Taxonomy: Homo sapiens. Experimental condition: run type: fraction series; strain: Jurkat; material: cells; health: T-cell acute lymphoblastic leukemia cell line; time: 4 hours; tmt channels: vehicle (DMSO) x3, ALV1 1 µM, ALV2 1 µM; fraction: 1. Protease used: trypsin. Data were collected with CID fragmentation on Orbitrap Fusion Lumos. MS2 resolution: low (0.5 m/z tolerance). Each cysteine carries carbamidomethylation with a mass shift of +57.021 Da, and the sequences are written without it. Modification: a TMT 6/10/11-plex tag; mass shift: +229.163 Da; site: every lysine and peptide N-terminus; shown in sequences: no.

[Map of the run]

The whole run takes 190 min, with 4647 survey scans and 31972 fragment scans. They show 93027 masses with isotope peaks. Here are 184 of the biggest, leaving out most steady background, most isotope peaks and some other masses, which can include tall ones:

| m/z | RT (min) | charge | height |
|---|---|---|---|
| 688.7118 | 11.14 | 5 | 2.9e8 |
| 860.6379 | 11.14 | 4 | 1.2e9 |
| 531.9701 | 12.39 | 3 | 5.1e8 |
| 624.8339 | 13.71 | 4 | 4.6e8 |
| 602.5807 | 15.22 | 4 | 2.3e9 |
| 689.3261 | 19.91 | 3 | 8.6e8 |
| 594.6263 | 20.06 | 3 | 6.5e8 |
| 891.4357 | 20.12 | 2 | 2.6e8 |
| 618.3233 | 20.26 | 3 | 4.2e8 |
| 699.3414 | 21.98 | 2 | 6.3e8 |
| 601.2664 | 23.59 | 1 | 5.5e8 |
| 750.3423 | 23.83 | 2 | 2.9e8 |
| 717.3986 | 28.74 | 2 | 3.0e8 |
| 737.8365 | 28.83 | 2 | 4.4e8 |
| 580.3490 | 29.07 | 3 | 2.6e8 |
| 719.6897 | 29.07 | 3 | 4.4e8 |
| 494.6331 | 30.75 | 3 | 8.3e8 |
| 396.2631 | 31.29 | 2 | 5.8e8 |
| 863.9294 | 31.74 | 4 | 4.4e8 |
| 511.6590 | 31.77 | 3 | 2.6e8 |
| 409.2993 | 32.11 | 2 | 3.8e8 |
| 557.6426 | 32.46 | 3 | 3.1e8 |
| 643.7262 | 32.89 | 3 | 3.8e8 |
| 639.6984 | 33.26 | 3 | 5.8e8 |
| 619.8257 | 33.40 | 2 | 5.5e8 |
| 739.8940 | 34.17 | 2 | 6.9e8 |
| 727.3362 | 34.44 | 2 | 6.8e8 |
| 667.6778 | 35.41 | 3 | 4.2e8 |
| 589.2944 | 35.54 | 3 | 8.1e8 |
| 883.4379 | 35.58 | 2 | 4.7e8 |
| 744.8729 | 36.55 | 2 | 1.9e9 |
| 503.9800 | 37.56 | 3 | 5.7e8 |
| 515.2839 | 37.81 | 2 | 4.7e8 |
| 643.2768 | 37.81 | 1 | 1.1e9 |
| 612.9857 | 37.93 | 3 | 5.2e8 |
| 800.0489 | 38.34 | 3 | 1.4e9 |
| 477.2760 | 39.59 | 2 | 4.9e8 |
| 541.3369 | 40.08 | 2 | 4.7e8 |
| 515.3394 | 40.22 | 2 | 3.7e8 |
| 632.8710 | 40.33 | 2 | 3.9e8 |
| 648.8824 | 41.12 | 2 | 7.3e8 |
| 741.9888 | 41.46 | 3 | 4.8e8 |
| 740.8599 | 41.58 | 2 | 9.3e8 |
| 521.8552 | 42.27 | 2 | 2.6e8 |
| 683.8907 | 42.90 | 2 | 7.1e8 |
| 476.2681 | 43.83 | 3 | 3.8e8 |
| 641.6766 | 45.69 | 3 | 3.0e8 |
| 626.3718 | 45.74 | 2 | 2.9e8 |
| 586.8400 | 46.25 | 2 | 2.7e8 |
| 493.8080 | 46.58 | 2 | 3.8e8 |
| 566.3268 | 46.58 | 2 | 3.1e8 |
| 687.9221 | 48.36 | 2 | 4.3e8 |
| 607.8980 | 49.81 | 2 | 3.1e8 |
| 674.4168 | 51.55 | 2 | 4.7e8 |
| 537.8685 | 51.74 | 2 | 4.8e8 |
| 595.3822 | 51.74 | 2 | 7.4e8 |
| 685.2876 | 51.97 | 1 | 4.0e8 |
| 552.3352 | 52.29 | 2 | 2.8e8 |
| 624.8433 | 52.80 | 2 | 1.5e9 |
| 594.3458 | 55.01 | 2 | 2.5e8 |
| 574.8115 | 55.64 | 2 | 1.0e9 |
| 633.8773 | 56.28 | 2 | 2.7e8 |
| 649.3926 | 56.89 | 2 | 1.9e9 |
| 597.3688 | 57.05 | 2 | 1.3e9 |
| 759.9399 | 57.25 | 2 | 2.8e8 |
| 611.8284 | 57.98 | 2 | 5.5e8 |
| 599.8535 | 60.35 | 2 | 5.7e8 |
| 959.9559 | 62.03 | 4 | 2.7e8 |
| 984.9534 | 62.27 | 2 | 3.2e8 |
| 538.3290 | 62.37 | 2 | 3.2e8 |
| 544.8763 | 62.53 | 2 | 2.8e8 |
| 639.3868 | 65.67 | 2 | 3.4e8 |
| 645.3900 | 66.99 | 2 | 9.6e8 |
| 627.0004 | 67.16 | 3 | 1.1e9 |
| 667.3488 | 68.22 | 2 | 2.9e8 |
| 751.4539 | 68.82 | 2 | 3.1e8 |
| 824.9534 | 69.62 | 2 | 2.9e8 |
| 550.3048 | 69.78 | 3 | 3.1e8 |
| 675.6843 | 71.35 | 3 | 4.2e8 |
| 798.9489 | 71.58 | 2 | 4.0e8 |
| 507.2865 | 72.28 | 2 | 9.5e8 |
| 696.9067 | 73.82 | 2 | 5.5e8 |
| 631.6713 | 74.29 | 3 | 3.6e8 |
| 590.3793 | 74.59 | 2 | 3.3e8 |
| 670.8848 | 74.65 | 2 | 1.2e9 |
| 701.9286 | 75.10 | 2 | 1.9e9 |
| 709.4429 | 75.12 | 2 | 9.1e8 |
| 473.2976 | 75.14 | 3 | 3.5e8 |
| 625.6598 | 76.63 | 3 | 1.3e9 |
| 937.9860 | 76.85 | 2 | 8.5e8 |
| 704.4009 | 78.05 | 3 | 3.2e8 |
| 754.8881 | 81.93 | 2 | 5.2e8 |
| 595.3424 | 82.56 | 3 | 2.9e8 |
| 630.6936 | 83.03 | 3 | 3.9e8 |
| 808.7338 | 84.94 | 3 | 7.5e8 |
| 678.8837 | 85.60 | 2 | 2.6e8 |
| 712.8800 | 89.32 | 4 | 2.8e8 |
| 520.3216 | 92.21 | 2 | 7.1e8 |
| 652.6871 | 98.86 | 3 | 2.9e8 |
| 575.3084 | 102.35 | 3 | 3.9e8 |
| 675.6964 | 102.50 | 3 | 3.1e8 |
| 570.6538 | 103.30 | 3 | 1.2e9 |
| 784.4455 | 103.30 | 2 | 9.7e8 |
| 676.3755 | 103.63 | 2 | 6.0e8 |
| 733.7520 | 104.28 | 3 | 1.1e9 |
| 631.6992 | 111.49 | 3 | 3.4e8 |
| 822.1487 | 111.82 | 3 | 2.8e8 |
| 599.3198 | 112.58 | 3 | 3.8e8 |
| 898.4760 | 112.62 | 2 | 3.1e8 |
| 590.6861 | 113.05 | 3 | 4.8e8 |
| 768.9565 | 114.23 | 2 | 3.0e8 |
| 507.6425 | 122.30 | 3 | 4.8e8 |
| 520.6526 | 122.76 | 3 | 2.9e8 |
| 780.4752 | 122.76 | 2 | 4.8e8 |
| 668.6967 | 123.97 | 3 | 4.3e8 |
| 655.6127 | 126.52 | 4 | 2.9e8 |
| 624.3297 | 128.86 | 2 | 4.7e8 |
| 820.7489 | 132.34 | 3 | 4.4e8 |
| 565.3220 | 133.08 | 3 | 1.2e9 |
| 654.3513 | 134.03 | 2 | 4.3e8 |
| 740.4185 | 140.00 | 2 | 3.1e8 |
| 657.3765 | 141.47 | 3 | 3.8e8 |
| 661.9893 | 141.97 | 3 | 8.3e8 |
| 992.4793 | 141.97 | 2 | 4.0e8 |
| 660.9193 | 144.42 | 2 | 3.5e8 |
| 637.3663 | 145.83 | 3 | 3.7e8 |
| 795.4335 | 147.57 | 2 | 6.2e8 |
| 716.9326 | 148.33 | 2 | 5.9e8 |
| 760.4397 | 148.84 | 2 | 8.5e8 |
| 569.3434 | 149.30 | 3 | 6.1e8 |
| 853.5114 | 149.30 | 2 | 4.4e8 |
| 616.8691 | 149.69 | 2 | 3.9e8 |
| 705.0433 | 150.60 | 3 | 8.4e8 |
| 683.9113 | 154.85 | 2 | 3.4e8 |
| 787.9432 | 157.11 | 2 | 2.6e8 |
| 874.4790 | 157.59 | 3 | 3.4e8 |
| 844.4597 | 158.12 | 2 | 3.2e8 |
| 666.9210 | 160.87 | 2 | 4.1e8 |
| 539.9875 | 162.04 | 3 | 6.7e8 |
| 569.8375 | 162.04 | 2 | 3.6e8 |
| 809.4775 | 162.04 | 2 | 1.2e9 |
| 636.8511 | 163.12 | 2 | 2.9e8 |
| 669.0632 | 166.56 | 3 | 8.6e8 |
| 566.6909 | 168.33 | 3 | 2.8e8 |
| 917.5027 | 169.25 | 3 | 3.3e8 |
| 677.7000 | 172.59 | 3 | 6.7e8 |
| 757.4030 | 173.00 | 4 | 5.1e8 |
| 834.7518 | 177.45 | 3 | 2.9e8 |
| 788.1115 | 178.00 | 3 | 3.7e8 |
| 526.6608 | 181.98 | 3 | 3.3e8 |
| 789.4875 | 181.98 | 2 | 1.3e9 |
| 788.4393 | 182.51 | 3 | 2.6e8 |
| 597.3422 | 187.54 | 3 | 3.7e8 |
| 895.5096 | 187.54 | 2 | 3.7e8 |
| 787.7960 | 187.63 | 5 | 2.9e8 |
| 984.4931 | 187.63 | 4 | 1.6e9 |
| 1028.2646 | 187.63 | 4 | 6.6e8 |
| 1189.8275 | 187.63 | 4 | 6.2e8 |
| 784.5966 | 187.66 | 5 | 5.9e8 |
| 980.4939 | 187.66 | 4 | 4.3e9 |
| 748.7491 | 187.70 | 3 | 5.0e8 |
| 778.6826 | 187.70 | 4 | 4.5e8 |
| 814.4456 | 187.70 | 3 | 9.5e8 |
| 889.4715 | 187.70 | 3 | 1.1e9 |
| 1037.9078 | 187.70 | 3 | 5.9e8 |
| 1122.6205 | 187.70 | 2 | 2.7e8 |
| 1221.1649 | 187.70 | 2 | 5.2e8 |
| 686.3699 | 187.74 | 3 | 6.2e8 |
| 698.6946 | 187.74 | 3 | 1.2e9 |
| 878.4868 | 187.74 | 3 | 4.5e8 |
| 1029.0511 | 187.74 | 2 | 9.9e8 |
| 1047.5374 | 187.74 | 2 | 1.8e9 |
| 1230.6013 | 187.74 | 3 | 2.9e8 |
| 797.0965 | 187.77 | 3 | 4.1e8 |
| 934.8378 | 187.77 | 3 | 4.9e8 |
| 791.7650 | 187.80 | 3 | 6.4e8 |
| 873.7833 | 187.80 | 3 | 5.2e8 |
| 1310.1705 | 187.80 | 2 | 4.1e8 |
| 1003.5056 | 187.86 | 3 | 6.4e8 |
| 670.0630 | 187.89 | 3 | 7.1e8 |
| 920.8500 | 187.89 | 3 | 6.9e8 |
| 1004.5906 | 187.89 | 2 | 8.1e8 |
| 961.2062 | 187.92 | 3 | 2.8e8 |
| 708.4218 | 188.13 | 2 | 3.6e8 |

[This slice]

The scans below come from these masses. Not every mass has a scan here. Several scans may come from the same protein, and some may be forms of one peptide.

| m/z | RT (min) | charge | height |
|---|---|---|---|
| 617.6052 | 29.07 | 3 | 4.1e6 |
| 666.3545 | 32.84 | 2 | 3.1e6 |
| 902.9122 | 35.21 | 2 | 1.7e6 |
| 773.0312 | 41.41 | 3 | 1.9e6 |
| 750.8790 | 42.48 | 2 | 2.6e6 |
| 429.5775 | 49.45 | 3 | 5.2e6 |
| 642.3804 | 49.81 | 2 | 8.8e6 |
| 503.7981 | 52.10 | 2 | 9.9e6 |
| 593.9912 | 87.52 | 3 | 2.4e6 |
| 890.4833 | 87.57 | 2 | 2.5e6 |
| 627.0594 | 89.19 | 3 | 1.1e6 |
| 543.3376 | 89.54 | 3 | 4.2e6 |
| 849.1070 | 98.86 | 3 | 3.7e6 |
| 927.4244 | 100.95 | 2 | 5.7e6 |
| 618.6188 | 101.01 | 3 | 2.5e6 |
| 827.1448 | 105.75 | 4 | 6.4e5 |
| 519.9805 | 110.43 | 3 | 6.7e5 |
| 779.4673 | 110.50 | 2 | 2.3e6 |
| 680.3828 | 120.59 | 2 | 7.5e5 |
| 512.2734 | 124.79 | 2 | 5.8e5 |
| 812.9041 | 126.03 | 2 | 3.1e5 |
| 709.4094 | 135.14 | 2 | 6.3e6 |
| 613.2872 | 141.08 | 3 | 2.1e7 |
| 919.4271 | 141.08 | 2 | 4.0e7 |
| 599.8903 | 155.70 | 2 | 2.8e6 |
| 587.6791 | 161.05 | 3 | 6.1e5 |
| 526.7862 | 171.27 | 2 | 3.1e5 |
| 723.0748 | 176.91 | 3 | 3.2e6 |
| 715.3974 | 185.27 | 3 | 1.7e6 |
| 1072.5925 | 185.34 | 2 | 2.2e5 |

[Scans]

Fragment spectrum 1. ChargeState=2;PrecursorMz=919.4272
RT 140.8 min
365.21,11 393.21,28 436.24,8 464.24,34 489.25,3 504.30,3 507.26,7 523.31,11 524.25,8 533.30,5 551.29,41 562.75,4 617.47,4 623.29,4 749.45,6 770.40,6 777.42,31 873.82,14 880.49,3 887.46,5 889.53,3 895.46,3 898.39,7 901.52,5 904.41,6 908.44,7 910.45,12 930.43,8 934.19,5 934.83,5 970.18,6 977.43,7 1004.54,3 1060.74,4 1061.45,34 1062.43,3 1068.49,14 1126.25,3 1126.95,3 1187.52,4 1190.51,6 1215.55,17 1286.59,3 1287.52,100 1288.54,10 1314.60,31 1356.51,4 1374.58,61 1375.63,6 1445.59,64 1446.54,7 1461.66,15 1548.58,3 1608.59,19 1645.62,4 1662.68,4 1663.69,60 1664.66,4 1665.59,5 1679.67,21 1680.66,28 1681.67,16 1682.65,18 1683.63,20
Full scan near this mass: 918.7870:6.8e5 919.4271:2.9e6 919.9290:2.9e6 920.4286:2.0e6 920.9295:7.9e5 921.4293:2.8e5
Ions assigned: 524.25 (y4) | 623.29 (y5 +V) | 770.40 (y6 +F) | 930.43 (y7 +C) | 1061.45 (y8 +M) | 1190.51 (y9 +E) | 1287.52 (y10 +P) | 1374.58 (y11 +S) | 1445.59 (y12 +A) | 393.21 (b1 +Y) | 464.24 (b2 +A) | 551.29 (b3 +S) | 777.42 (b5 +PE) | 908.44 (b6 +M) | 1068.49 (b7 +C) | 1215.55 (b8 +F) | 1314.60 (b9 +V) | 1461.66 (b10 +F) | 1548.58 (b11 +S) | 1663.69 (b12 +D) | 507.26 (y4-NH3) | 1356.51 (y11-H2O) | 533.30 (b3-H2O) | 1645.62 (b12-H2O) | 365.21 (a1) | 436.24 (a2) | 523.31 (a3) | 749.45 (a5) | 880.49 (a6) | 1187.52 (a8) | 1286.59 (a9) | 910.45 (p-H2O++) | 1062.43 (y8 iso1) | 1288.54 (y10 iso1) | 1375.63 (y11 iso1) | 1446.54 (y12 iso1) | 1664.66 (b12 iso1)
Putative IDs:
1. YASPEMCFVFSDR (very high, 99%)
Protein: Adenylosuccinate lyase (ADSL, P30566)

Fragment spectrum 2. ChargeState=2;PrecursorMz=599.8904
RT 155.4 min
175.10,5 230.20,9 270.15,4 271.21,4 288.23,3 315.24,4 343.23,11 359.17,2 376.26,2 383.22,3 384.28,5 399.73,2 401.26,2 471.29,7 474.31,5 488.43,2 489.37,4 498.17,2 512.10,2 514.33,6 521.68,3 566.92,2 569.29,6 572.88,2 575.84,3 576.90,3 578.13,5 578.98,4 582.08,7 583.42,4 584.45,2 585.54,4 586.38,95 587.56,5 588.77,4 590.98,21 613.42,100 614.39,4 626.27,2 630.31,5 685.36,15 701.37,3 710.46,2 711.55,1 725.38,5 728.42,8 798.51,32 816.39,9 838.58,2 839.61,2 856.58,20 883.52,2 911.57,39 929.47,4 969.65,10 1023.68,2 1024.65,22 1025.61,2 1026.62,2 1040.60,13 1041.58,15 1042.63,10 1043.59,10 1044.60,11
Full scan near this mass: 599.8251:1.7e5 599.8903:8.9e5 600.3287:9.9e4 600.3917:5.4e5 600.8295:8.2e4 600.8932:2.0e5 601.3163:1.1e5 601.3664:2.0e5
Ions assigned: 175.10 (y1 +R) | 288.23 (y2 +L) | 401.26 (y3 +L) | 514.33 (y4 +L) | 613.42 (y5 +V) | 728.42 (y6 +D) | 856.58 (y7 +Q) | 343.23 (b1 +L) | 471.29 (b2 +Q) | 586.38 (b3 +D) | 685.36 (b4 +V) | 798.51 (b5 +L) | 911.57 (b6 +L) | 1024.65 (b7 +L) | 270.15 (y2-H2O) | 271.21 (y2-NH3) | 383.22 (y3-H2O) | 384.28 (y3-NH3) | 710.46 (y6-H2O) | 569.29 (b3-NH3) | 315.24 (a1) | 590.98 (p-H2O++) | 587.56 (b3 iso1) | 614.39 (y5 iso1) | 1025.61 (b7 iso1)
Putative IDs:
1. LQDVLLLR (very high, 99%)
Protein: BEN domain-containing protein 5 (BEND5, Q7L4P6)

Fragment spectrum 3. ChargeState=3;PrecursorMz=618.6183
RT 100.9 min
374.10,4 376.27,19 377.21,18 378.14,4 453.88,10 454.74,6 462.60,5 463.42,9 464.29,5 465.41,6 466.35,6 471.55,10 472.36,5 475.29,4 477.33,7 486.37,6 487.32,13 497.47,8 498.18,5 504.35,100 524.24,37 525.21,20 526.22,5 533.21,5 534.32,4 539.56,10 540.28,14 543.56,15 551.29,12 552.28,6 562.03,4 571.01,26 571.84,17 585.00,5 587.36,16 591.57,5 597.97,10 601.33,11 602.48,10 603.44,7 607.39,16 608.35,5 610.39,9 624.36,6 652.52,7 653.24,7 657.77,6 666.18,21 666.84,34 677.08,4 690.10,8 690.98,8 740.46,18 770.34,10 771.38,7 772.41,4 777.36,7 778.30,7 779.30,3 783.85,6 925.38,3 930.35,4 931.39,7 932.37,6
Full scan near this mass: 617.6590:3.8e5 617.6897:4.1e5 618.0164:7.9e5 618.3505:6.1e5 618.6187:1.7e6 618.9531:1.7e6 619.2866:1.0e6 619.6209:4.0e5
Against scan 1, the neutral mass is about 15.99 Da heavier. Shared peaks include scan 1's b3, b5, y4, y6 and y7.
Ions assigned: 524.24 (y4) | 770.34 (y6 +FV) | 930.35 (y7 +C) | 539.56 (y8++ +M(ox)) | 551.29 (b3 +YAS) | 777.36 (b5 +PE) | 666.18 (b9++) | 453.88 (b6-H2O++) | 607.39 (b8-H2O++)
Putative IDs:
1. YASPEM(ox)CFVFSDR (very high, 99%)
Protein: Adenylosuccinate lyase (ADSL, P30566)

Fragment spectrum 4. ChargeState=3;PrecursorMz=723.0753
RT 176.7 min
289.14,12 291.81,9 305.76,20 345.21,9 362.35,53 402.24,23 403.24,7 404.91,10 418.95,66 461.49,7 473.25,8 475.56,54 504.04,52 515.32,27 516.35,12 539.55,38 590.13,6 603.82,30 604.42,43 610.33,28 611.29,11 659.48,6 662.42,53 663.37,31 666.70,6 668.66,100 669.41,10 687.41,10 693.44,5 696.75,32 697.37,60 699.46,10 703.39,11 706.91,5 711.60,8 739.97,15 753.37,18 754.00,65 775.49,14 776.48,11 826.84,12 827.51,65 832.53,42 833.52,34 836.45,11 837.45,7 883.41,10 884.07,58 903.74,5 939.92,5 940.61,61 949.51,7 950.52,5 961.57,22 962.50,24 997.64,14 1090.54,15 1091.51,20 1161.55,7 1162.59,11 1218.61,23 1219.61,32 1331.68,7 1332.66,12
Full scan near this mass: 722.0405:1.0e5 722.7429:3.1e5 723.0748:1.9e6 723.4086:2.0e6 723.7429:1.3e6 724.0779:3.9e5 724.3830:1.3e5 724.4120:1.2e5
Ions assigned: 289.14 (y2 +NR) | 402.24 (y3 +L) | 515.32 (y4 +I) | 662.42 (y5 +F) | 775.49 (y6 +I) | 832.53 (y7 +G) | 961.57 (y8 +E) | 1090.54 (y9 +E) | 1161.55 (y10 +A) | 1218.61 (y11 +G) | 1331.68 (y12 +L) | 666.70 (y12++) | 345.21 (b1 +D) | 473.25 (b2 +Q) | 610.33 (b3 +H) | 305.76 (b3++) | 362.35 (b4++ +L) | 836.45 (b5 +L) | 418.95 (b5++) | 949.51 (b6 +L) | 475.56 (b6++) | 504.04 (b7++ +G) | 539.55 (b8++ +A) | 603.82 (b9++ +E) | 668.66 (b10++ +E) | 696.75 (b11++ +G) | 753.37 (b12++ +I) | 826.84 (b13++ +F) | 883.41 (b14++ +I) | 939.92 (b15++ +L) | 659.48 (b10-H2O++) | 403.24 (y3 iso1) | 516.35 (y4 iso1) | 611.29 (b3 iso1) | 837.45 (b5 iso1) | 950.52 (b6 iso1)
Putative IDs:
1. DQHLLLGAEEGIFILNR (very high, 99%)
Protein: Mitogen-activated protein kinase kinase kinase kinase 1 (MAP4K1, Q92918)

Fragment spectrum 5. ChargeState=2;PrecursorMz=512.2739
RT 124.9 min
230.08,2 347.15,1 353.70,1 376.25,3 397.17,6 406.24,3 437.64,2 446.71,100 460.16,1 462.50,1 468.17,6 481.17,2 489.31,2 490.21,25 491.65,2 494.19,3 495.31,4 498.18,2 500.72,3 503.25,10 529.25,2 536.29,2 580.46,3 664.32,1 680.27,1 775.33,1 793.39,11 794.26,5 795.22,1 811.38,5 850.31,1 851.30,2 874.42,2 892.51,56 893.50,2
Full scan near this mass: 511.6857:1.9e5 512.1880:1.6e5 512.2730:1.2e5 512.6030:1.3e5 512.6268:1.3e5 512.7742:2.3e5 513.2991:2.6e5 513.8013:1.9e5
Ions assigned: none
Putative IDs: no peptide assigned

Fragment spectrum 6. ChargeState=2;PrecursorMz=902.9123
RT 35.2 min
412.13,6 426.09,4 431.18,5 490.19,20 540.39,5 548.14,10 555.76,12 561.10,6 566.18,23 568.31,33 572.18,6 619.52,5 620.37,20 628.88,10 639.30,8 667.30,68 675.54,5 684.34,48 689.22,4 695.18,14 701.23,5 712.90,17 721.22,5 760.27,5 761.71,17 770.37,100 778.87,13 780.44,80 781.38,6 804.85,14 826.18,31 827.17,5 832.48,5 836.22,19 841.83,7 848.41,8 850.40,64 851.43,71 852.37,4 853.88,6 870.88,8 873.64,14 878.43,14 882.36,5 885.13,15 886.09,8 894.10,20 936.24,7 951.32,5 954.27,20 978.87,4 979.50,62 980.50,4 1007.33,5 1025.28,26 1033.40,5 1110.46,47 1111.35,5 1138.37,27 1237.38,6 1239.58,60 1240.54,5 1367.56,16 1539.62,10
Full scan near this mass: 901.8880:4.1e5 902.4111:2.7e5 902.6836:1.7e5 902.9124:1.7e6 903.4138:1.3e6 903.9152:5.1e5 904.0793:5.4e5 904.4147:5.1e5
Ions assigned: 566.18 (y5) | 695.18 (y6 +E) | 826.18 (y7 +M) | 954.27 (y8 +Q) | 1025.28 (y9 +A) | 1138.37 (y10 +L) | 1237.38 (y11 +V) | 431.18 (b2 +SN) | 568.31 (b3 +H) | 667.30 (b4 +V) | 780.44 (b5 +L) | 851.43 (b6 +A) | 979.50 (b7 +Q) | 490.19 (b7++) | 1110.46 (b8 +M) | 555.76 (b8++) | 1239.58 (b9 +E) | 620.37 (b9++) | 1367.56 (b10 +Q) | 684.34 (b10++) | 712.90 (b11++ +G) | 1539.62 (b12 +D) | 770.37 (b12++) | 850.40 (b13++ +C) | 548.14 (y5-H2O) | 936.24 (y8-H2O) | 1007.33 (y9-H2O) | 540.39 (a3) | 639.30 (a4) | 894.10 (p-H2O++) | 781.38 (b5 iso1) | 827.17 (y7 iso1) | 852.37 (b6 iso1) | 980.50 (b7 iso1) | 1111.35 (b8 iso1) | 1240.54 (b9 iso1)
Putative IDs:
1. SNHVLAQMEQGDCS (very high, 99%)
Protein: RAS guanyl-releasing protein 1 (RASGRP1, O95267)

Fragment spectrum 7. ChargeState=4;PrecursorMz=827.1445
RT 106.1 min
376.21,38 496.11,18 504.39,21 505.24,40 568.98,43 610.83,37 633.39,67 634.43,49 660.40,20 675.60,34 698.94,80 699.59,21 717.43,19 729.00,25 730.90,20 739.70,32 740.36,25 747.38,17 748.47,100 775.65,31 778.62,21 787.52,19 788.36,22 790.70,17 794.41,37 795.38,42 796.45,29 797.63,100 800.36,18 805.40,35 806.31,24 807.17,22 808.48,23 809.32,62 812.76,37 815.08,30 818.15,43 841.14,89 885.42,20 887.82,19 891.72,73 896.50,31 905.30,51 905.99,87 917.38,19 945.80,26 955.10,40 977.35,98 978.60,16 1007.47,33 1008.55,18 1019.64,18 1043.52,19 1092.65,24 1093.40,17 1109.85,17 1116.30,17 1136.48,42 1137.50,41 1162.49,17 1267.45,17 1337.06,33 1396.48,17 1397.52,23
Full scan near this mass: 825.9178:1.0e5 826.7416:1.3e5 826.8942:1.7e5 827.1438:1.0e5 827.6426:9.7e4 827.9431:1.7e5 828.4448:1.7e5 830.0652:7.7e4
Ions assigned: 376.21 (y1 +K) | 505.24 (y2 +E) | 633.39 (y3 +Q) | 496.11 (y4++ +K) | 610.83 (y6++ +DD) | 675.60 (y7++ +E) | 797.63 (y9++ +DE) | 841.14 (y10++ +S) | 905.30 (y11++ +E) | 955.10 (y12++ +V) | 1019.64 (y13++ +E) | 1007.47 (b7) | 504.39 (b7++) | 1136.48 (b8 +E) | 1267.45 (b9 +M) | 1396.48 (b10 +E) | 748.47 (b11++ +V) | 812.76 (b12++ +E) | 978.60 (b15++ +SDE) | 1337.06 (b19++) | 1008.55 (b7 iso1)
Putative IDs:
1. FGESEEVEMEVESDEEDDKQEK picked at isotope +1 (very high, 99%)
Protein: Splicing factor 3A subunit 1 (SF3A1, Q15459)

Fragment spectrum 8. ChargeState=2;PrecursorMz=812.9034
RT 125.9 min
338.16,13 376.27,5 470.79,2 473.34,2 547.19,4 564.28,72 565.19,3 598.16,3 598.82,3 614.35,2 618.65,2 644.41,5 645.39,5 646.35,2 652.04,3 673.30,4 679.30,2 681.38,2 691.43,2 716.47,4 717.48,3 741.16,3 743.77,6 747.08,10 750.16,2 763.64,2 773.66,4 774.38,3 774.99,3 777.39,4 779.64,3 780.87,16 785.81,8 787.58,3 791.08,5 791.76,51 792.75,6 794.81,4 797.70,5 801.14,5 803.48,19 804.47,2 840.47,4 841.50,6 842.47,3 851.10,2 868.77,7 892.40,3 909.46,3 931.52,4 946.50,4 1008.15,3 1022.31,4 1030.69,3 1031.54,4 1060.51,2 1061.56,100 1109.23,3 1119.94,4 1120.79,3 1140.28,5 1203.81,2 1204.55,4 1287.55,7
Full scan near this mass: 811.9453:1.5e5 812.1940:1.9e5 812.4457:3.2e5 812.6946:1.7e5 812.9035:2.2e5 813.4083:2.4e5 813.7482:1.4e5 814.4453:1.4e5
Ions assigned: 338.16 (y2 +YR) | 564.28 (y4 +PE) | 679.30 (y5 +D) | 673.30 (b4) | 946.50 (b6 +CI) | 1061.56 (b7 +D) | 1287.55 (b9 +PE) | 774.38 (y6-H2O) | 803.48 (p-H2O++) | 565.19 (y4 iso1)
Putative IDs:
1. GSLWCIDPEYR (very high, 99%)
Protein: Forkhead box protein N3 (FOXN3, O00409)

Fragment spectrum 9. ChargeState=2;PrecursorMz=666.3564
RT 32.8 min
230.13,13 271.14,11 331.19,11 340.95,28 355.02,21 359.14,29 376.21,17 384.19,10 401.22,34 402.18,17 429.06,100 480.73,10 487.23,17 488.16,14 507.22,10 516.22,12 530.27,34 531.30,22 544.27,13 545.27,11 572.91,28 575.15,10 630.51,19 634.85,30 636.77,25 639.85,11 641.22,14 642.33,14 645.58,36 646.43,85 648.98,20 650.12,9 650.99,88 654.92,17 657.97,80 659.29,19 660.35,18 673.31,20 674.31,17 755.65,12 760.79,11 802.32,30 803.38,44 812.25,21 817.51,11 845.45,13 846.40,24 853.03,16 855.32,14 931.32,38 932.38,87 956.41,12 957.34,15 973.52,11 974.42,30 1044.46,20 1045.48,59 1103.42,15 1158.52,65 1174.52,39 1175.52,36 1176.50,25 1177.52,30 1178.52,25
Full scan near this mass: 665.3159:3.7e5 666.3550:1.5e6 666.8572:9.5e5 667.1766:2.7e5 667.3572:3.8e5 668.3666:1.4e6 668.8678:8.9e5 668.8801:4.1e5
Ions assigned: 401.22 (y3 +LLR) | 530.27 (y4 +E) | 659.29 (y5 +E) | 845.45 (y7 +GE) | 973.52 (y8 +Q) | 359.14 (b1 +E) | 487.23 (b2 +Q) | 544.27 (b3 +G) | 673.31 (b4 +E) | 802.32 (b5 +E) | 931.32 (b6 +E) | 1044.46 (b7 +L) | 271.14 (y2-NH3) | 384.19 (y3-NH3) | 956.41 (y8-NH3) | 331.19 (a1) | 516.22 (a3)
Putative IDs:
1. EQGEEELLR (very high, 99%)
Protein: Protein FAM117A (FAM117A, Q9C073)

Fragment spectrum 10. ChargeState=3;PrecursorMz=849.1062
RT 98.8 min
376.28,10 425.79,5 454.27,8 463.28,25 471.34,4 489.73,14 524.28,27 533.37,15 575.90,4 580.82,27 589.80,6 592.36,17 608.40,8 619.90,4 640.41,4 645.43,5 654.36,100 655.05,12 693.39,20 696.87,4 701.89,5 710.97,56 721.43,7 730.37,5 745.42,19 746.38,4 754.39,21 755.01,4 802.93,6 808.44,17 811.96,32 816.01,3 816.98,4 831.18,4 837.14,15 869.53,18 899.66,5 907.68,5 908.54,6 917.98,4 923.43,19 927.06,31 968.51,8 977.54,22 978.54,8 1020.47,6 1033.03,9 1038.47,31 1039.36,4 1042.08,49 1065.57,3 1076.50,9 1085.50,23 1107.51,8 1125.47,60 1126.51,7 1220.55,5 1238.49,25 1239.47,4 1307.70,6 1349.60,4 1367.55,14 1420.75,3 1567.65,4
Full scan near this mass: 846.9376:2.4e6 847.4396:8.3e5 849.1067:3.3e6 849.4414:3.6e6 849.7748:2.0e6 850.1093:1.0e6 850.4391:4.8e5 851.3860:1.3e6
Ions assigned: 376.28 (y1 +K) | 463.28 (y2 +S) | 592.36 (y3 +E) | 693.39 (y4 +T) | 808.44 (y5 +D) | 923.43 (y6 +D) | 1038.47 (y7 +D) | 1125.47 (y8 +S) | 1238.49 (y9 +L) | 619.90 (y9++) | 1367.55 (y10 +E) | 1567.65 (y12 +SL) | 471.34 (b2 +QL) | 608.40 (b3 +H) | 721.43 (b4 +L) | 425.79 (b5++ +E) | 978.54 (b7 +GA) | 489.73 (b7++) | 1065.57 (b8 +S) | 533.37 (b8++) | 589.80 (b9++ +L) | 1307.70 (b10 +E) | 654.36 (b10++) | 1420.75 (b11 +L) | 710.97 (b11++) | 754.39 (b12++ +S) | 811.96 (b13++ +D) | 869.53 (b14++ +D) | 927.06 (b15++ +D) | 977.54 (b16++ +T) | 1042.08 (b17++ +E) | 1020.47 (y7-H2O) | 1107.51 (y8-H2O) | 1220.55 (y9-H2O) | 1349.60 (y10-H2O) | 524.28 (b8-H2O++) | 580.82 (b9-H2O++) | 645.43 (b10-H2O++) | 701.89 (b11-H2O++) | 745.42 (b12-H2O++) | 802.93 (b13-H2O++) | 917.98 (b15-H2O++) | 968.51 (b16-H2O++) | 1033.03 (b17-H2O++) | 1076.50 (b18-H2O++) | 454.27 (b2-NH3 or b6++) | 1085.50 (b18++ or y18-H2O++) | 1039.36 (y7 iso1) | 1126.51 (y8 iso1) | 1239.47 (y9 iso1)
Putative IDs:
1. QLHLEGASLELSDDDTESK (very high, 98%)
Protein: Myosin-10 (MYH10, P35580)

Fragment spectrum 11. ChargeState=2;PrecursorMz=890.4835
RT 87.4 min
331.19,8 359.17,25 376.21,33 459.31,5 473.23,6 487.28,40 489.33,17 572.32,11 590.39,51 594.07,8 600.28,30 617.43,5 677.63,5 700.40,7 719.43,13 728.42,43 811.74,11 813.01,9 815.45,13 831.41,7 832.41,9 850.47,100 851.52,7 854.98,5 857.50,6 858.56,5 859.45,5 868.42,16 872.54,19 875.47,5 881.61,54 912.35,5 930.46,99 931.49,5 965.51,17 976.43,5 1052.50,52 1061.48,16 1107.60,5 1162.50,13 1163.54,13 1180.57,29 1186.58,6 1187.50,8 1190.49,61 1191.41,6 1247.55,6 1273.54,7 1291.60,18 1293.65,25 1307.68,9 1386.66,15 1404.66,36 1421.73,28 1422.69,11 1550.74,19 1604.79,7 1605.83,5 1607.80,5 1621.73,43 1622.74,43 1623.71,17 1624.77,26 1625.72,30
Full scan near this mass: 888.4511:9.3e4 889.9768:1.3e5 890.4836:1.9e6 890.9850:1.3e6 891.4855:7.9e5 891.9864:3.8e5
Ions assigned: 376.21 (y1 +K) | 489.33 (y2 +L) | 590.39 (y3 +T) | 719.43 (y4 +E) | 850.47 (y5 +M) | 965.51 (y6 +D) | 1052.50 (y7 +S) | 1180.57 (y8 +Q) | 1293.65 (y9 +L) | 1421.73 (y10 +Q) | 359.17 (b1 +E) | 487.28 (b2 +Q) | 600.28 (b3 +L) | 728.42 (b4 +Q) | 815.45 (b5 +S) | 930.46 (b6 +D) | 1061.48 (b7 +M) | 1190.49 (b8 +E) | 1291.60 (b9 +T) | 1404.66 (b10 +L) | 832.41 (y5-H2O) | 1163.54 (y8-NH3) | 912.35 (b6-H2O) | 1273.54 (b9-H2O) | 1386.66 (b10-H2O) | 331.19 (a1) | 459.31 (a2) | 700.40 (a4) | 572.32 (a3 or y3-H2O) | 1162.50 (a8 or y8-H2O) | 881.61 (p-H2O++) | 851.52 (y5 iso1) | 931.49 (b6 iso1) | 1191.41 (b8 iso1) | 1422.69 (y10 iso1)
Putative IDs:
1. EQLQSDMETLK (very high, 99%)
Protein: Protein Daple (CCDC88C, Q9P219)

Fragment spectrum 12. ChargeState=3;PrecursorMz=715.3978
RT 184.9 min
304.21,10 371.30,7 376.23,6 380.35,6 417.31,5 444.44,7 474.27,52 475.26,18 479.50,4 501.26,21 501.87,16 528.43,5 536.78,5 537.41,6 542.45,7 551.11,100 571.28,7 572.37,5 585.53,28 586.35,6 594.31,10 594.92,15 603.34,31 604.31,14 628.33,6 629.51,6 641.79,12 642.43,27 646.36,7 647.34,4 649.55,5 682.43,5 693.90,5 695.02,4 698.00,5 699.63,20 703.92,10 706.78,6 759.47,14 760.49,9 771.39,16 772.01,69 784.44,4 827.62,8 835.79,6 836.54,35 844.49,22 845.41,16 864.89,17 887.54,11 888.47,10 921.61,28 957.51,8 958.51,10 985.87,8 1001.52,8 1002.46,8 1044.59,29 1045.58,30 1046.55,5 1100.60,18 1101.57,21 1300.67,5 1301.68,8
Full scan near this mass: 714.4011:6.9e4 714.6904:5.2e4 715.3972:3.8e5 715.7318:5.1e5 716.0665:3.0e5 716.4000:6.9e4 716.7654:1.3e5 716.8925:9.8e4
Ions assigned: 304.21 (y2 +ER) | 417.31 (y3 +L) | 474.27 (y4 +G) | 603.34 (y5 +E) | 844.49 (y7 +QL) | 957.51 (y8 +L) | 479.50 (y8++) | 1044.59 (y9 +S) | 629.51 (y11++ +NV) | 646.36 (b4) | 759.47 (b5 +L) | 887.54 (b6 +Q) | 1001.52 (b7 +N) | 501.26 (b7++) | 1100.60 (b8 +V) | 551.11 (b8++) | 594.31 (b9++ +S) | 1300.67 (b10 +L) | 771.39 (b12++ +QL) | 864.89 (b14++ +EG) | 628.33 (b4-H2O) | 585.53 (b9-H2O++) | 641.79 (b10-H2O++) | 475.26 (y4 iso1) | 604.31 (y5 iso1) | 760.49 (b5 iso1)
Putative IDs:
1. SLDTLQNVSLQLEGLER (very high, 99%)
Protein: Protein Daple (CCDC88C, Q9P219)

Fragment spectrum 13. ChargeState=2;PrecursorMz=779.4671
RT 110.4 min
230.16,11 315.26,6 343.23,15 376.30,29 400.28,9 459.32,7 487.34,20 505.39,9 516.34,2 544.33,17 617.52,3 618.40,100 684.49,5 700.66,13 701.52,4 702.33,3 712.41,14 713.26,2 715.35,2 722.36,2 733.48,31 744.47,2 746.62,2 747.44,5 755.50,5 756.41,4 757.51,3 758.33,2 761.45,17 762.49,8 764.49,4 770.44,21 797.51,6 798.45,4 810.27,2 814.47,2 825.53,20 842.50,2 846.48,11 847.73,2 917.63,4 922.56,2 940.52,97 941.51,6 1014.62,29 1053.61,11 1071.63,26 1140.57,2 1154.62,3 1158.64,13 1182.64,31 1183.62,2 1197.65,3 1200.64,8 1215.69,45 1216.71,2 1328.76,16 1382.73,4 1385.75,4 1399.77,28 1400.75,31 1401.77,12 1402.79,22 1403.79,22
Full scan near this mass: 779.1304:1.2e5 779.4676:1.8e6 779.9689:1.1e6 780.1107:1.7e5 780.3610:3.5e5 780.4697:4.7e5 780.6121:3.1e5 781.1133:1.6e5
Ions assigned: 376.30 (y1 +K) | 505.39 (y2 +E) | 618.40 (y3 +L) | 733.48 (y4 +D) | 846.48 (y5 +I) | 917.63 (y6 +A) | 1014.62 (y7 +P) | 1071.63 (y8 +G) | 1158.64 (y9 +S) | 1215.69 (y10 +G) | 343.23 (b1 +L) | 400.28 (b2 +G) | 487.34 (b3 +S) | 544.33 (b4 +G) | 712.41 (b6 +PA) | 825.53 (b7 +I) | 940.52 (b8 +D) | 1053.61 (b9 +L) | 1182.64 (b10 +E) | 715.35 (y4-H2O) | 1140.57 (y9-H2O) | 1197.65 (y10-H2O) | 922.56 (b8-H2O) | 315.26 (a1) | 516.34 (a4) | 684.49 (a6) | 797.51 (a7) | 1154.62 (a10) | 770.44 (p-H2O++) | 713.26 (b6 iso1) | 941.51 (b8 iso1) | 1183.62 (b10 iso1) | 1216.71 (y10 iso1)
Putative IDs:
1. LGSGPAIDLEK (very high, 99%)
Protein: BEN domain-containing protein 5 (BEND5, Q7L4P6)

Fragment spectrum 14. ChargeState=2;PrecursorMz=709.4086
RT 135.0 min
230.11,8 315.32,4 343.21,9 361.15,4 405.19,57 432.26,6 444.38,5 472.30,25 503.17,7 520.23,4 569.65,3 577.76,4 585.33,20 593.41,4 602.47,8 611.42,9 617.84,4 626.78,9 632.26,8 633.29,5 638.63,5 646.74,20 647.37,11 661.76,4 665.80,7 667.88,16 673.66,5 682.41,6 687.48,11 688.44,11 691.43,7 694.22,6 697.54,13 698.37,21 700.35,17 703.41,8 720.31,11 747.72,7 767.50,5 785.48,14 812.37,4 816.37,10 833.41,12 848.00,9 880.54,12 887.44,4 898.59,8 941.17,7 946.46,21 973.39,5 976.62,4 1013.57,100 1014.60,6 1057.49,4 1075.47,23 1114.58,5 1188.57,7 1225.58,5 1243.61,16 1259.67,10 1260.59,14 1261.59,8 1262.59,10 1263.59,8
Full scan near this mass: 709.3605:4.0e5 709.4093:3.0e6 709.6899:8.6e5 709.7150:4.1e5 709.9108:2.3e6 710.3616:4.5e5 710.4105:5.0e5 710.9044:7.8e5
Ions assigned: 405.19 (y3 +TER) | 520.23 (y4 +D) | 720.31 (y6 +SI) | 833.41 (y7 +L) | 946.46 (y8 +L) | 1075.47 (y9 +E) | 343.21 (b1 +L) | 472.30 (b2 +E) | 585.33 (b3 +L) | 698.37 (b4 +L) | 785.48 (b5 +S) | 898.59 (b6 +I) | 1013.57 (b7 +D) | 1114.58 (b8 +T) | 1243.61 (b9 +E) | 503.17 (y4-NH3) | 816.37 (y7-NH3) | 1057.49 (y9-H2O) | 767.50 (b5-H2O) | 880.54 (b6-H2O) | 1225.58 (b9-H2O) | 315.32 (a1) | 444.38 (a2) | 700.35 (p-H2O++) | 1014.60 (b7 iso1)
Putative IDs:
1. LELLSIDTER (very high, 99%)
Protein: Centrosomal protein of 135 kDa (CEP135, Q66GS9)

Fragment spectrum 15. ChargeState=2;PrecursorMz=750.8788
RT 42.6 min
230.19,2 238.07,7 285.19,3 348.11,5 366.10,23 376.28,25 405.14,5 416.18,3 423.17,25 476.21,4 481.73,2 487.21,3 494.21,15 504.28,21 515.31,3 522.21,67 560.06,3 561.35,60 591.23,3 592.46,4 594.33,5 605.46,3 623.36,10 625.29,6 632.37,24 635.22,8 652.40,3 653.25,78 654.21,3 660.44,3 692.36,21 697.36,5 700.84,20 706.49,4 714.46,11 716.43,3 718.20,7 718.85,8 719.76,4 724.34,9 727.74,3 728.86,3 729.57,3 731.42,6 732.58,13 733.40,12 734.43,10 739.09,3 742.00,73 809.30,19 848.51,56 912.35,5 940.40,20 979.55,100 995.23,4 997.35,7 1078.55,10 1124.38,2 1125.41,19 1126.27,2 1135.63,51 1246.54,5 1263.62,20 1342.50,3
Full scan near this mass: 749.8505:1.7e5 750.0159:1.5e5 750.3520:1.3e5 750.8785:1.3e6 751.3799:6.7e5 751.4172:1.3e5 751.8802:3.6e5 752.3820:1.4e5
Ions assigned: none
Putative IDs: no reliable match

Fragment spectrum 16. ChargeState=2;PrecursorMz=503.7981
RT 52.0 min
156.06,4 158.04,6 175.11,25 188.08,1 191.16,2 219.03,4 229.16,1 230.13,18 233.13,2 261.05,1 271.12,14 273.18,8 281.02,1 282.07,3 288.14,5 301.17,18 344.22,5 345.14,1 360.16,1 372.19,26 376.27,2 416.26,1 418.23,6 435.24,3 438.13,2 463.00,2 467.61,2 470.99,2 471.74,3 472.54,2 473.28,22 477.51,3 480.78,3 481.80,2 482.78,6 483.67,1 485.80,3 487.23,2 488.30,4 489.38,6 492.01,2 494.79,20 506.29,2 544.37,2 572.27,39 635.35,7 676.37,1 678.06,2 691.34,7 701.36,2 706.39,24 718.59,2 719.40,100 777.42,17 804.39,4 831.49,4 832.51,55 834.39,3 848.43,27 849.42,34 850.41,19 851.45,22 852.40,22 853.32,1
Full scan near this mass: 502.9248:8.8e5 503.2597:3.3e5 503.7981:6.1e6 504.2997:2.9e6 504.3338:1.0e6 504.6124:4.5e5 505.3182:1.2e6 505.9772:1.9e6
Ions assigned: 175.11 (y1 +R) | 288.14 (y2 +L) | 435.24 (y3 +F) | 635.35 (y5 +EA) | 706.39 (y6 +A) | 301.17 (b1 +A) | 372.19 (b2 +A) | 572.27 (b4 +EA) | 719.40 (b5 +F) | 832.51 (b6 +L) | 158.04 (y1-NH3) | 271.12 (y2-NH3) | 418.23 (y3-NH3) | 488.30 (y4-H2O) | 489.38 (y4-NH3) | 273.18 (a1) | 344.22 (a2) | 473.28 (a3) | 494.79 (p-H2O++)
Putative IDs:
1. AAEAFLR (very high, 99%)
Protein: Ribosome biogenesis protein BMS1 homolog (BMS1, Q14692)

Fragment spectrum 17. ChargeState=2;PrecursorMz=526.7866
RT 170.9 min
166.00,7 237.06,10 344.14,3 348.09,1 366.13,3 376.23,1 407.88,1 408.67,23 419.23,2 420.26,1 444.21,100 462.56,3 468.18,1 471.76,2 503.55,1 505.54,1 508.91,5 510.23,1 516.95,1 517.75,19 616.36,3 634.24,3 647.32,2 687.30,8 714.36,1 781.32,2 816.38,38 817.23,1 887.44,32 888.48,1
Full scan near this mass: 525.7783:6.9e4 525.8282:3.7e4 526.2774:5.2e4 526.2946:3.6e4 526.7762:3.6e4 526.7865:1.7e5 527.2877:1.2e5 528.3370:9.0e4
Ions assigned: 166.00 (y1 +F) | 237.06 (y2 +A) | 366.13 (y3 +E) | 616.36 (b3 +ICL) | 687.30 (b4 +A) | 816.38 (b5 +E) | 887.44 (b6 +A) | 419.23 (y4-H2O) | 517.75 (p-H2O++) | 817.23 (b5 iso1) | 888.48 (b6 iso1)
Putative IDs:
1. ICLAEAF (very high, 99%)
Protein: Adenylosuccinate lyase (ADSL, P30566)

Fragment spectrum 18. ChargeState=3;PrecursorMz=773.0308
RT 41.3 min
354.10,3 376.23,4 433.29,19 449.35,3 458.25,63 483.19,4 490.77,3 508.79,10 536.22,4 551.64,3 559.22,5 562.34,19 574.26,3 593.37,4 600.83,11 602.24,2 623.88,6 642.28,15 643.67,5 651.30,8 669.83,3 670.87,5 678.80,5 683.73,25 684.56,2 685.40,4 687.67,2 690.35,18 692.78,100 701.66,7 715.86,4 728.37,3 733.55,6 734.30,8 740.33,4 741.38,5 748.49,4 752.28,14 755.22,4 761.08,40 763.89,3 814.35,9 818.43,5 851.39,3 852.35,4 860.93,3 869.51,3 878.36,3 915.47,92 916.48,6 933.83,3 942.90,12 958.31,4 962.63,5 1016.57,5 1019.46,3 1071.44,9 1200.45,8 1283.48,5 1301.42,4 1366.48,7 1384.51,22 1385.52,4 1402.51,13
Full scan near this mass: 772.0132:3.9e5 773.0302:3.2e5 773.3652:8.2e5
Ions assigned: 376.23 (y1 +K) | 433.29 (y2 +G) | 562.34 (y3 +E) | 690.35 (y4 +Q) | 818.43 (y6 +GA) | 915.47 (y7 +P) | 458.25 (y7++) | 1016.57 (y8 +T) | 508.79 (y8++) | 559.22 (y9++ +T) | 623.88 (y10++ +E) | 958.31 (b6) | 1071.44 (b7 +I) | 1200.45 (b8 +E) | 600.83 (b8++) | 1301.42 (b9 +T) | 651.30 (b9++) | 1402.51 (b10 +T) | 814.35 (b13++ +PGA) | 878.36 (b14++ +Q) | 942.90 (b15++ +E) | 551.64 (b8-H3PO4++) | 1283.48 (b9-H2O) | 602.24 (b9-H3PO4++) | 642.28 (b9-H2O++) | 1384.51 (b10-H2O) | 692.78 (b10-H2O++) | 741.38 (b11-H2O++) | 933.83 (b15-H2O++)
Putative IDs:
1. SAS(ph)QDCIETTPGAQEGK (moderate, 65%)
2. S(ph)ASQDCIETTPGAQEGK (very low, 25%)
The site of the modification is ambiguous.
Protein: Amyloid-beta A4 precursor protein-binding family A member 2 (APBA2, Q99767)

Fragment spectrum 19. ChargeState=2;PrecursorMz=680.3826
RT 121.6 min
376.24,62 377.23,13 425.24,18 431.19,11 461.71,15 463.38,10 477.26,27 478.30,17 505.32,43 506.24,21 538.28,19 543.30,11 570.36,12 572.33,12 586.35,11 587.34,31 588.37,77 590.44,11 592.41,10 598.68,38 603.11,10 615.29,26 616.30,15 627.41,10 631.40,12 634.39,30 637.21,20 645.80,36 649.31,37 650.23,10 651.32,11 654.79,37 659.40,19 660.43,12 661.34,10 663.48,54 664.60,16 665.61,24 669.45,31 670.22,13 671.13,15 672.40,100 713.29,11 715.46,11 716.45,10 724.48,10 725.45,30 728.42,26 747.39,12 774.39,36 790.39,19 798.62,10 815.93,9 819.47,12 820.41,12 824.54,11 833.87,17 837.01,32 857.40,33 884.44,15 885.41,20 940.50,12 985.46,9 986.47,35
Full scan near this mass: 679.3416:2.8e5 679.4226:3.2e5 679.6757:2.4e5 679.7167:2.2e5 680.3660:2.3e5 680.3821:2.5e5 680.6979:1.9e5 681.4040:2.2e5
Ions assigned: none
Putative IDs: unassigned

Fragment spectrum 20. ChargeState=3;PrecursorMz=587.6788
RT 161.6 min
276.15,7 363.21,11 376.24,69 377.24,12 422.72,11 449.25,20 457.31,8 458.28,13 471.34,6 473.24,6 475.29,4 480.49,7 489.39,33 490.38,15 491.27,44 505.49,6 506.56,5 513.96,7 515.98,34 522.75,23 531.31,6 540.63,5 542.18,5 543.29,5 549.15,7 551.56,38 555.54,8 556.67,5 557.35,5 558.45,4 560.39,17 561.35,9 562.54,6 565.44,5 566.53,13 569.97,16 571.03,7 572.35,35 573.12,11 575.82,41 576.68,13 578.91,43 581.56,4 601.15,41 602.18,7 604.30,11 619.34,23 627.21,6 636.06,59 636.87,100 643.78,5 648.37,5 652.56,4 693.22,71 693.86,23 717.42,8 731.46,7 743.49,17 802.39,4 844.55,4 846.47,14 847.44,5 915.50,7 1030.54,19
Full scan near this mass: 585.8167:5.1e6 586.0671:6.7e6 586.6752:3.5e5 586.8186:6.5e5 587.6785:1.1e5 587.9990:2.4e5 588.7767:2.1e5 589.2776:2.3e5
Ions assigned: none
Putative IDs: unassigned

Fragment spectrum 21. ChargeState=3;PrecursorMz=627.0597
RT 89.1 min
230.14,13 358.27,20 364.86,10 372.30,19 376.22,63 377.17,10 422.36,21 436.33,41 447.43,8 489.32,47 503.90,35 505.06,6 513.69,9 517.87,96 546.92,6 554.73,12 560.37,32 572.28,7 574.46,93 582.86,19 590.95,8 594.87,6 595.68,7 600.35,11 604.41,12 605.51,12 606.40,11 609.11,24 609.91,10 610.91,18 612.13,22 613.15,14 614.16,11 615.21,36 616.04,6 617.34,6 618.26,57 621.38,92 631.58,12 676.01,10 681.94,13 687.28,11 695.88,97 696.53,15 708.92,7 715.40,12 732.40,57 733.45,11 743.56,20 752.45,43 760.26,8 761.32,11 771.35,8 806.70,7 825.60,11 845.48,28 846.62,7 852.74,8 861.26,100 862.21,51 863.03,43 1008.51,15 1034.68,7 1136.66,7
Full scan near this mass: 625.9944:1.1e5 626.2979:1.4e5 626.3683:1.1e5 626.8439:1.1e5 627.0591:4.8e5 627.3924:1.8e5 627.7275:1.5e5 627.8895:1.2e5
Ions assigned: 376.22 (y1 +K) | 489.32 (y2 +I) | 1034.68 (y6) | 517.87 (y6++) | 845.48 (b3 +KEE) | 618.26 (b6++ +FIE) | 695.88 (b7++ +R) | 752.45 (b8++ +I) | 358.27 (y1-H2O) | 743.56 (b8-H2O++) | 621.38 (p-H2O+++) | 377.17 (y1 iso1) | 846.62 (b3 iso1)
Putative IDs:
1. KEEFIERIK (high, 95%)
Protein: Protein Daple (CCDC88C, Q9P219)

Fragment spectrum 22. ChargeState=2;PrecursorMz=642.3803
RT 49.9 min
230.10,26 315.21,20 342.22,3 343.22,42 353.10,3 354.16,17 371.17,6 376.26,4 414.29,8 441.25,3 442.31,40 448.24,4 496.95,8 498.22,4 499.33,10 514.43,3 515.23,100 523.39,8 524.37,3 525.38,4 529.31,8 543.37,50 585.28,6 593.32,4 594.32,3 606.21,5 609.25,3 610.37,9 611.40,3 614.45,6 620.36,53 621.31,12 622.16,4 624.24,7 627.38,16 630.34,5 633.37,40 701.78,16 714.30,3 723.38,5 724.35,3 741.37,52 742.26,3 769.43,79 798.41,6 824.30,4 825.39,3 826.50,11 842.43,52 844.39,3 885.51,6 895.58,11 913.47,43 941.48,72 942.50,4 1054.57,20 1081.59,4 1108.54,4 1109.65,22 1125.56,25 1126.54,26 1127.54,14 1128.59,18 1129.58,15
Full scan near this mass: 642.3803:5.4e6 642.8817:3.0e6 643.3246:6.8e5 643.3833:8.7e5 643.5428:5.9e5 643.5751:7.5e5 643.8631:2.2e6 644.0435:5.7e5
Ions assigned: 371.17 (y3 +PVR) | 515.23 (y5 +GS) | 741.37 (y7 +PE) | 842.43 (y8 +T) | 941.48 (y9 +V) | 343.22 (b1 +L) | 442.31 (b2 +V) | 543.37 (b3 +T) | 769.43 (b5 +PE) | 826.50 (b6 +G) | 913.47 (b7 +S) | 1109.65 (b9 +PV) | 354.16 (y3-NH3) | 441.25 (y4-NH3) | 498.22 (y5-NH3) | 627.38 (y6-NH3) | 723.38 (y7-H2O) | 525.38 (b3-H2O) | 895.58 (b7-H2O) | 315.21 (a1) | 414.29 (a2) | 885.51 (a7) | 1081.59 (a9) | 633.37 (p-H2O++) | 742.26 (y7 iso1) | 942.50 (y9 iso1)
Putative IDs:
1. LVTPEGSPVR (very high, 99%)
Protein: Mitogen-activated protein kinase kinase kinase kinase 1 (MAP4K1, Q92918)

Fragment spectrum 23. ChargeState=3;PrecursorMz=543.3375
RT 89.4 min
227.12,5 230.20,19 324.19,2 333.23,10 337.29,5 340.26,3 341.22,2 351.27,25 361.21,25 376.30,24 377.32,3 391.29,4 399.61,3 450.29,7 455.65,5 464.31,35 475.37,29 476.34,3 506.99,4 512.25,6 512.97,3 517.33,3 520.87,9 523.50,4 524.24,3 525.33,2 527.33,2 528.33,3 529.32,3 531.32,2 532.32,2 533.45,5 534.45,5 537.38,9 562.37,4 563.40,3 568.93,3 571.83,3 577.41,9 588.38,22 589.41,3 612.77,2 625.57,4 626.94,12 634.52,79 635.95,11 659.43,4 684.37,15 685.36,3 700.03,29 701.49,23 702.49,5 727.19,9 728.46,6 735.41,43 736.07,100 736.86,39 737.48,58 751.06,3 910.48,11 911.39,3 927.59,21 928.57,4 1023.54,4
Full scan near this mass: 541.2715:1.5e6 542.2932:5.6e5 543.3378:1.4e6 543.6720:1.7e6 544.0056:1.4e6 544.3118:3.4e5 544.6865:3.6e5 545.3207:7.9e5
Ions assigned: 376.30 (y1 +K) | 475.37 (y2 +V) | 588.38 (y3 +L) | 701.49 (y4 +L) | 634.52 (y9++) | 361.21 (b1 +M) | 520.87 (b7++) | 626.94 (b9++ +LV) | 527.33 (b3-H2O) | 684.37 (b4-NH3) | 910.48 (b6-NH3) | 1023.54 (b7-NH3) | 333.23 (a1) | 517.33 (a3) | 351.27 (b4++ or y4++) | 464.31 (y6++ or b6++) | 927.59 (y6 or b6) | 537.38 (p-H2O+++) | 377.32 (y1 iso1) | 476.34 (y2 iso1) | 589.41 (y3 iso1) | 685.36 (b4-NH3 iso1) | 702.49 (y4 iso1) | 911.39 (b6-NH3 iso1)
Putative IDs:
1. MPSRPELLVK (very high, 99%)
Protein: Apoptosis-stimulating of p53 protein 2 (TP53BP2, Q13625)

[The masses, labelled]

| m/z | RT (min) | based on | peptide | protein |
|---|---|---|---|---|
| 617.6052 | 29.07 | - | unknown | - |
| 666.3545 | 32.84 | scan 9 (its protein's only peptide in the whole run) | EQGEEELLR | FAM117A (rests on one peptide) |
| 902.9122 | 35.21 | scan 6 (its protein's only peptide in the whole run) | SNHVLAQMEQGDCS | RASGRP1 (rests on one peptide) |
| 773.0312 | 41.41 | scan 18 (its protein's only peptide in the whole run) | SAS(ph)QDCIETTPGAQEGK (site uncertain) | APBA2 (rests on one peptide) |
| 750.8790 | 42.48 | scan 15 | unknown | - |
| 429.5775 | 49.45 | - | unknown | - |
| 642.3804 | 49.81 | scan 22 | LVTPEGSPVR | MAP4K1 |
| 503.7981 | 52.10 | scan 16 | AAEAFLR | BMS1 |
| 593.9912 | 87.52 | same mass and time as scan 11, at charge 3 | EQLQSDMETLK | CCDC88C |
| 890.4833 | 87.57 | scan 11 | EQLQSDMETLK | CCDC88C |
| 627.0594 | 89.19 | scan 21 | KEEFIERIK | CCDC88C |
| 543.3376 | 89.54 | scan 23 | MPSRPELLVK | TP53BP2 |
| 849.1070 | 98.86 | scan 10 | QLHLEGASLELSDDDTESK | MYH10 |
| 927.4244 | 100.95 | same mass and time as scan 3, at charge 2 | YASPEM(ox)CFVFSDR | ADSL |
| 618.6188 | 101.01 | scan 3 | YASPEM(ox)CFVFSDR | ADSL |
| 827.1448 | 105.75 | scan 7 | FGESEEVEMEVESDEEDDKQEK picked at isotope +1 | SF3A1 |
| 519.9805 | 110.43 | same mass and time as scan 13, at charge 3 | LGSGPAIDLEK | BEND5 |
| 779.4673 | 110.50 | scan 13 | LGSGPAIDLEK | BEND5 |
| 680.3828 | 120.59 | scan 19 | unknown | - |
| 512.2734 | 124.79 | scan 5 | unknown | - |
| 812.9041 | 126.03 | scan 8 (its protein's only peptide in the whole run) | GSLWCIDPEYR | FOXN3 (rests on one peptide) |
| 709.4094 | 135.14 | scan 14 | LELLSIDTER | CEP135 |
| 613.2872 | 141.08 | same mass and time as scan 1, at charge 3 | YASPEMCFVFSDR | ADSL |
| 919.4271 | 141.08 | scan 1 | YASPEMCFVFSDR | ADSL |
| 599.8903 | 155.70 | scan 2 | LQDVLLLR | BEND5 |
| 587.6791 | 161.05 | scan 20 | unknown | - |
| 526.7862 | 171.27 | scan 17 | ICLAEAF | ADSL |
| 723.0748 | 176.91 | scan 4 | DQHLLLGAEEGIFILNR | MAP4K1 |
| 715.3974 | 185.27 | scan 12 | SLDTLQNVSLQLEGLER | CCDC88C |
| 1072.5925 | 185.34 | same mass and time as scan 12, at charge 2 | SLDTLQNVSLQLEGLER | CCDC88C |

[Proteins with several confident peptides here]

- Scans 1, 3 and 17: 2 peptides of Adenylosuccinate lyase (ADSL, P30566). These scans cover residues 21-33 and 339-345 of its 484 residues.
- Scans 2 and 13: 2 peptides of BEN domain-containing protein 5 (BEND5, Q7L4P6). These scans cover residues 238-256 of its 421 residues.
- Scans 4 and 22: 2 peptides of Mitogen-activated protein kinase kinase kinase kinase 1 (MAP4K1, Q92918). These scans cover residues 511-527 and 731-740 of its 833 residues.
- Scans 11, 12 and 21: 3 peptides of Protein Daple (CCDC88C, Q9P219). These scans cover residues 137-145, 539-549 and 681-697 of its 2028 residues.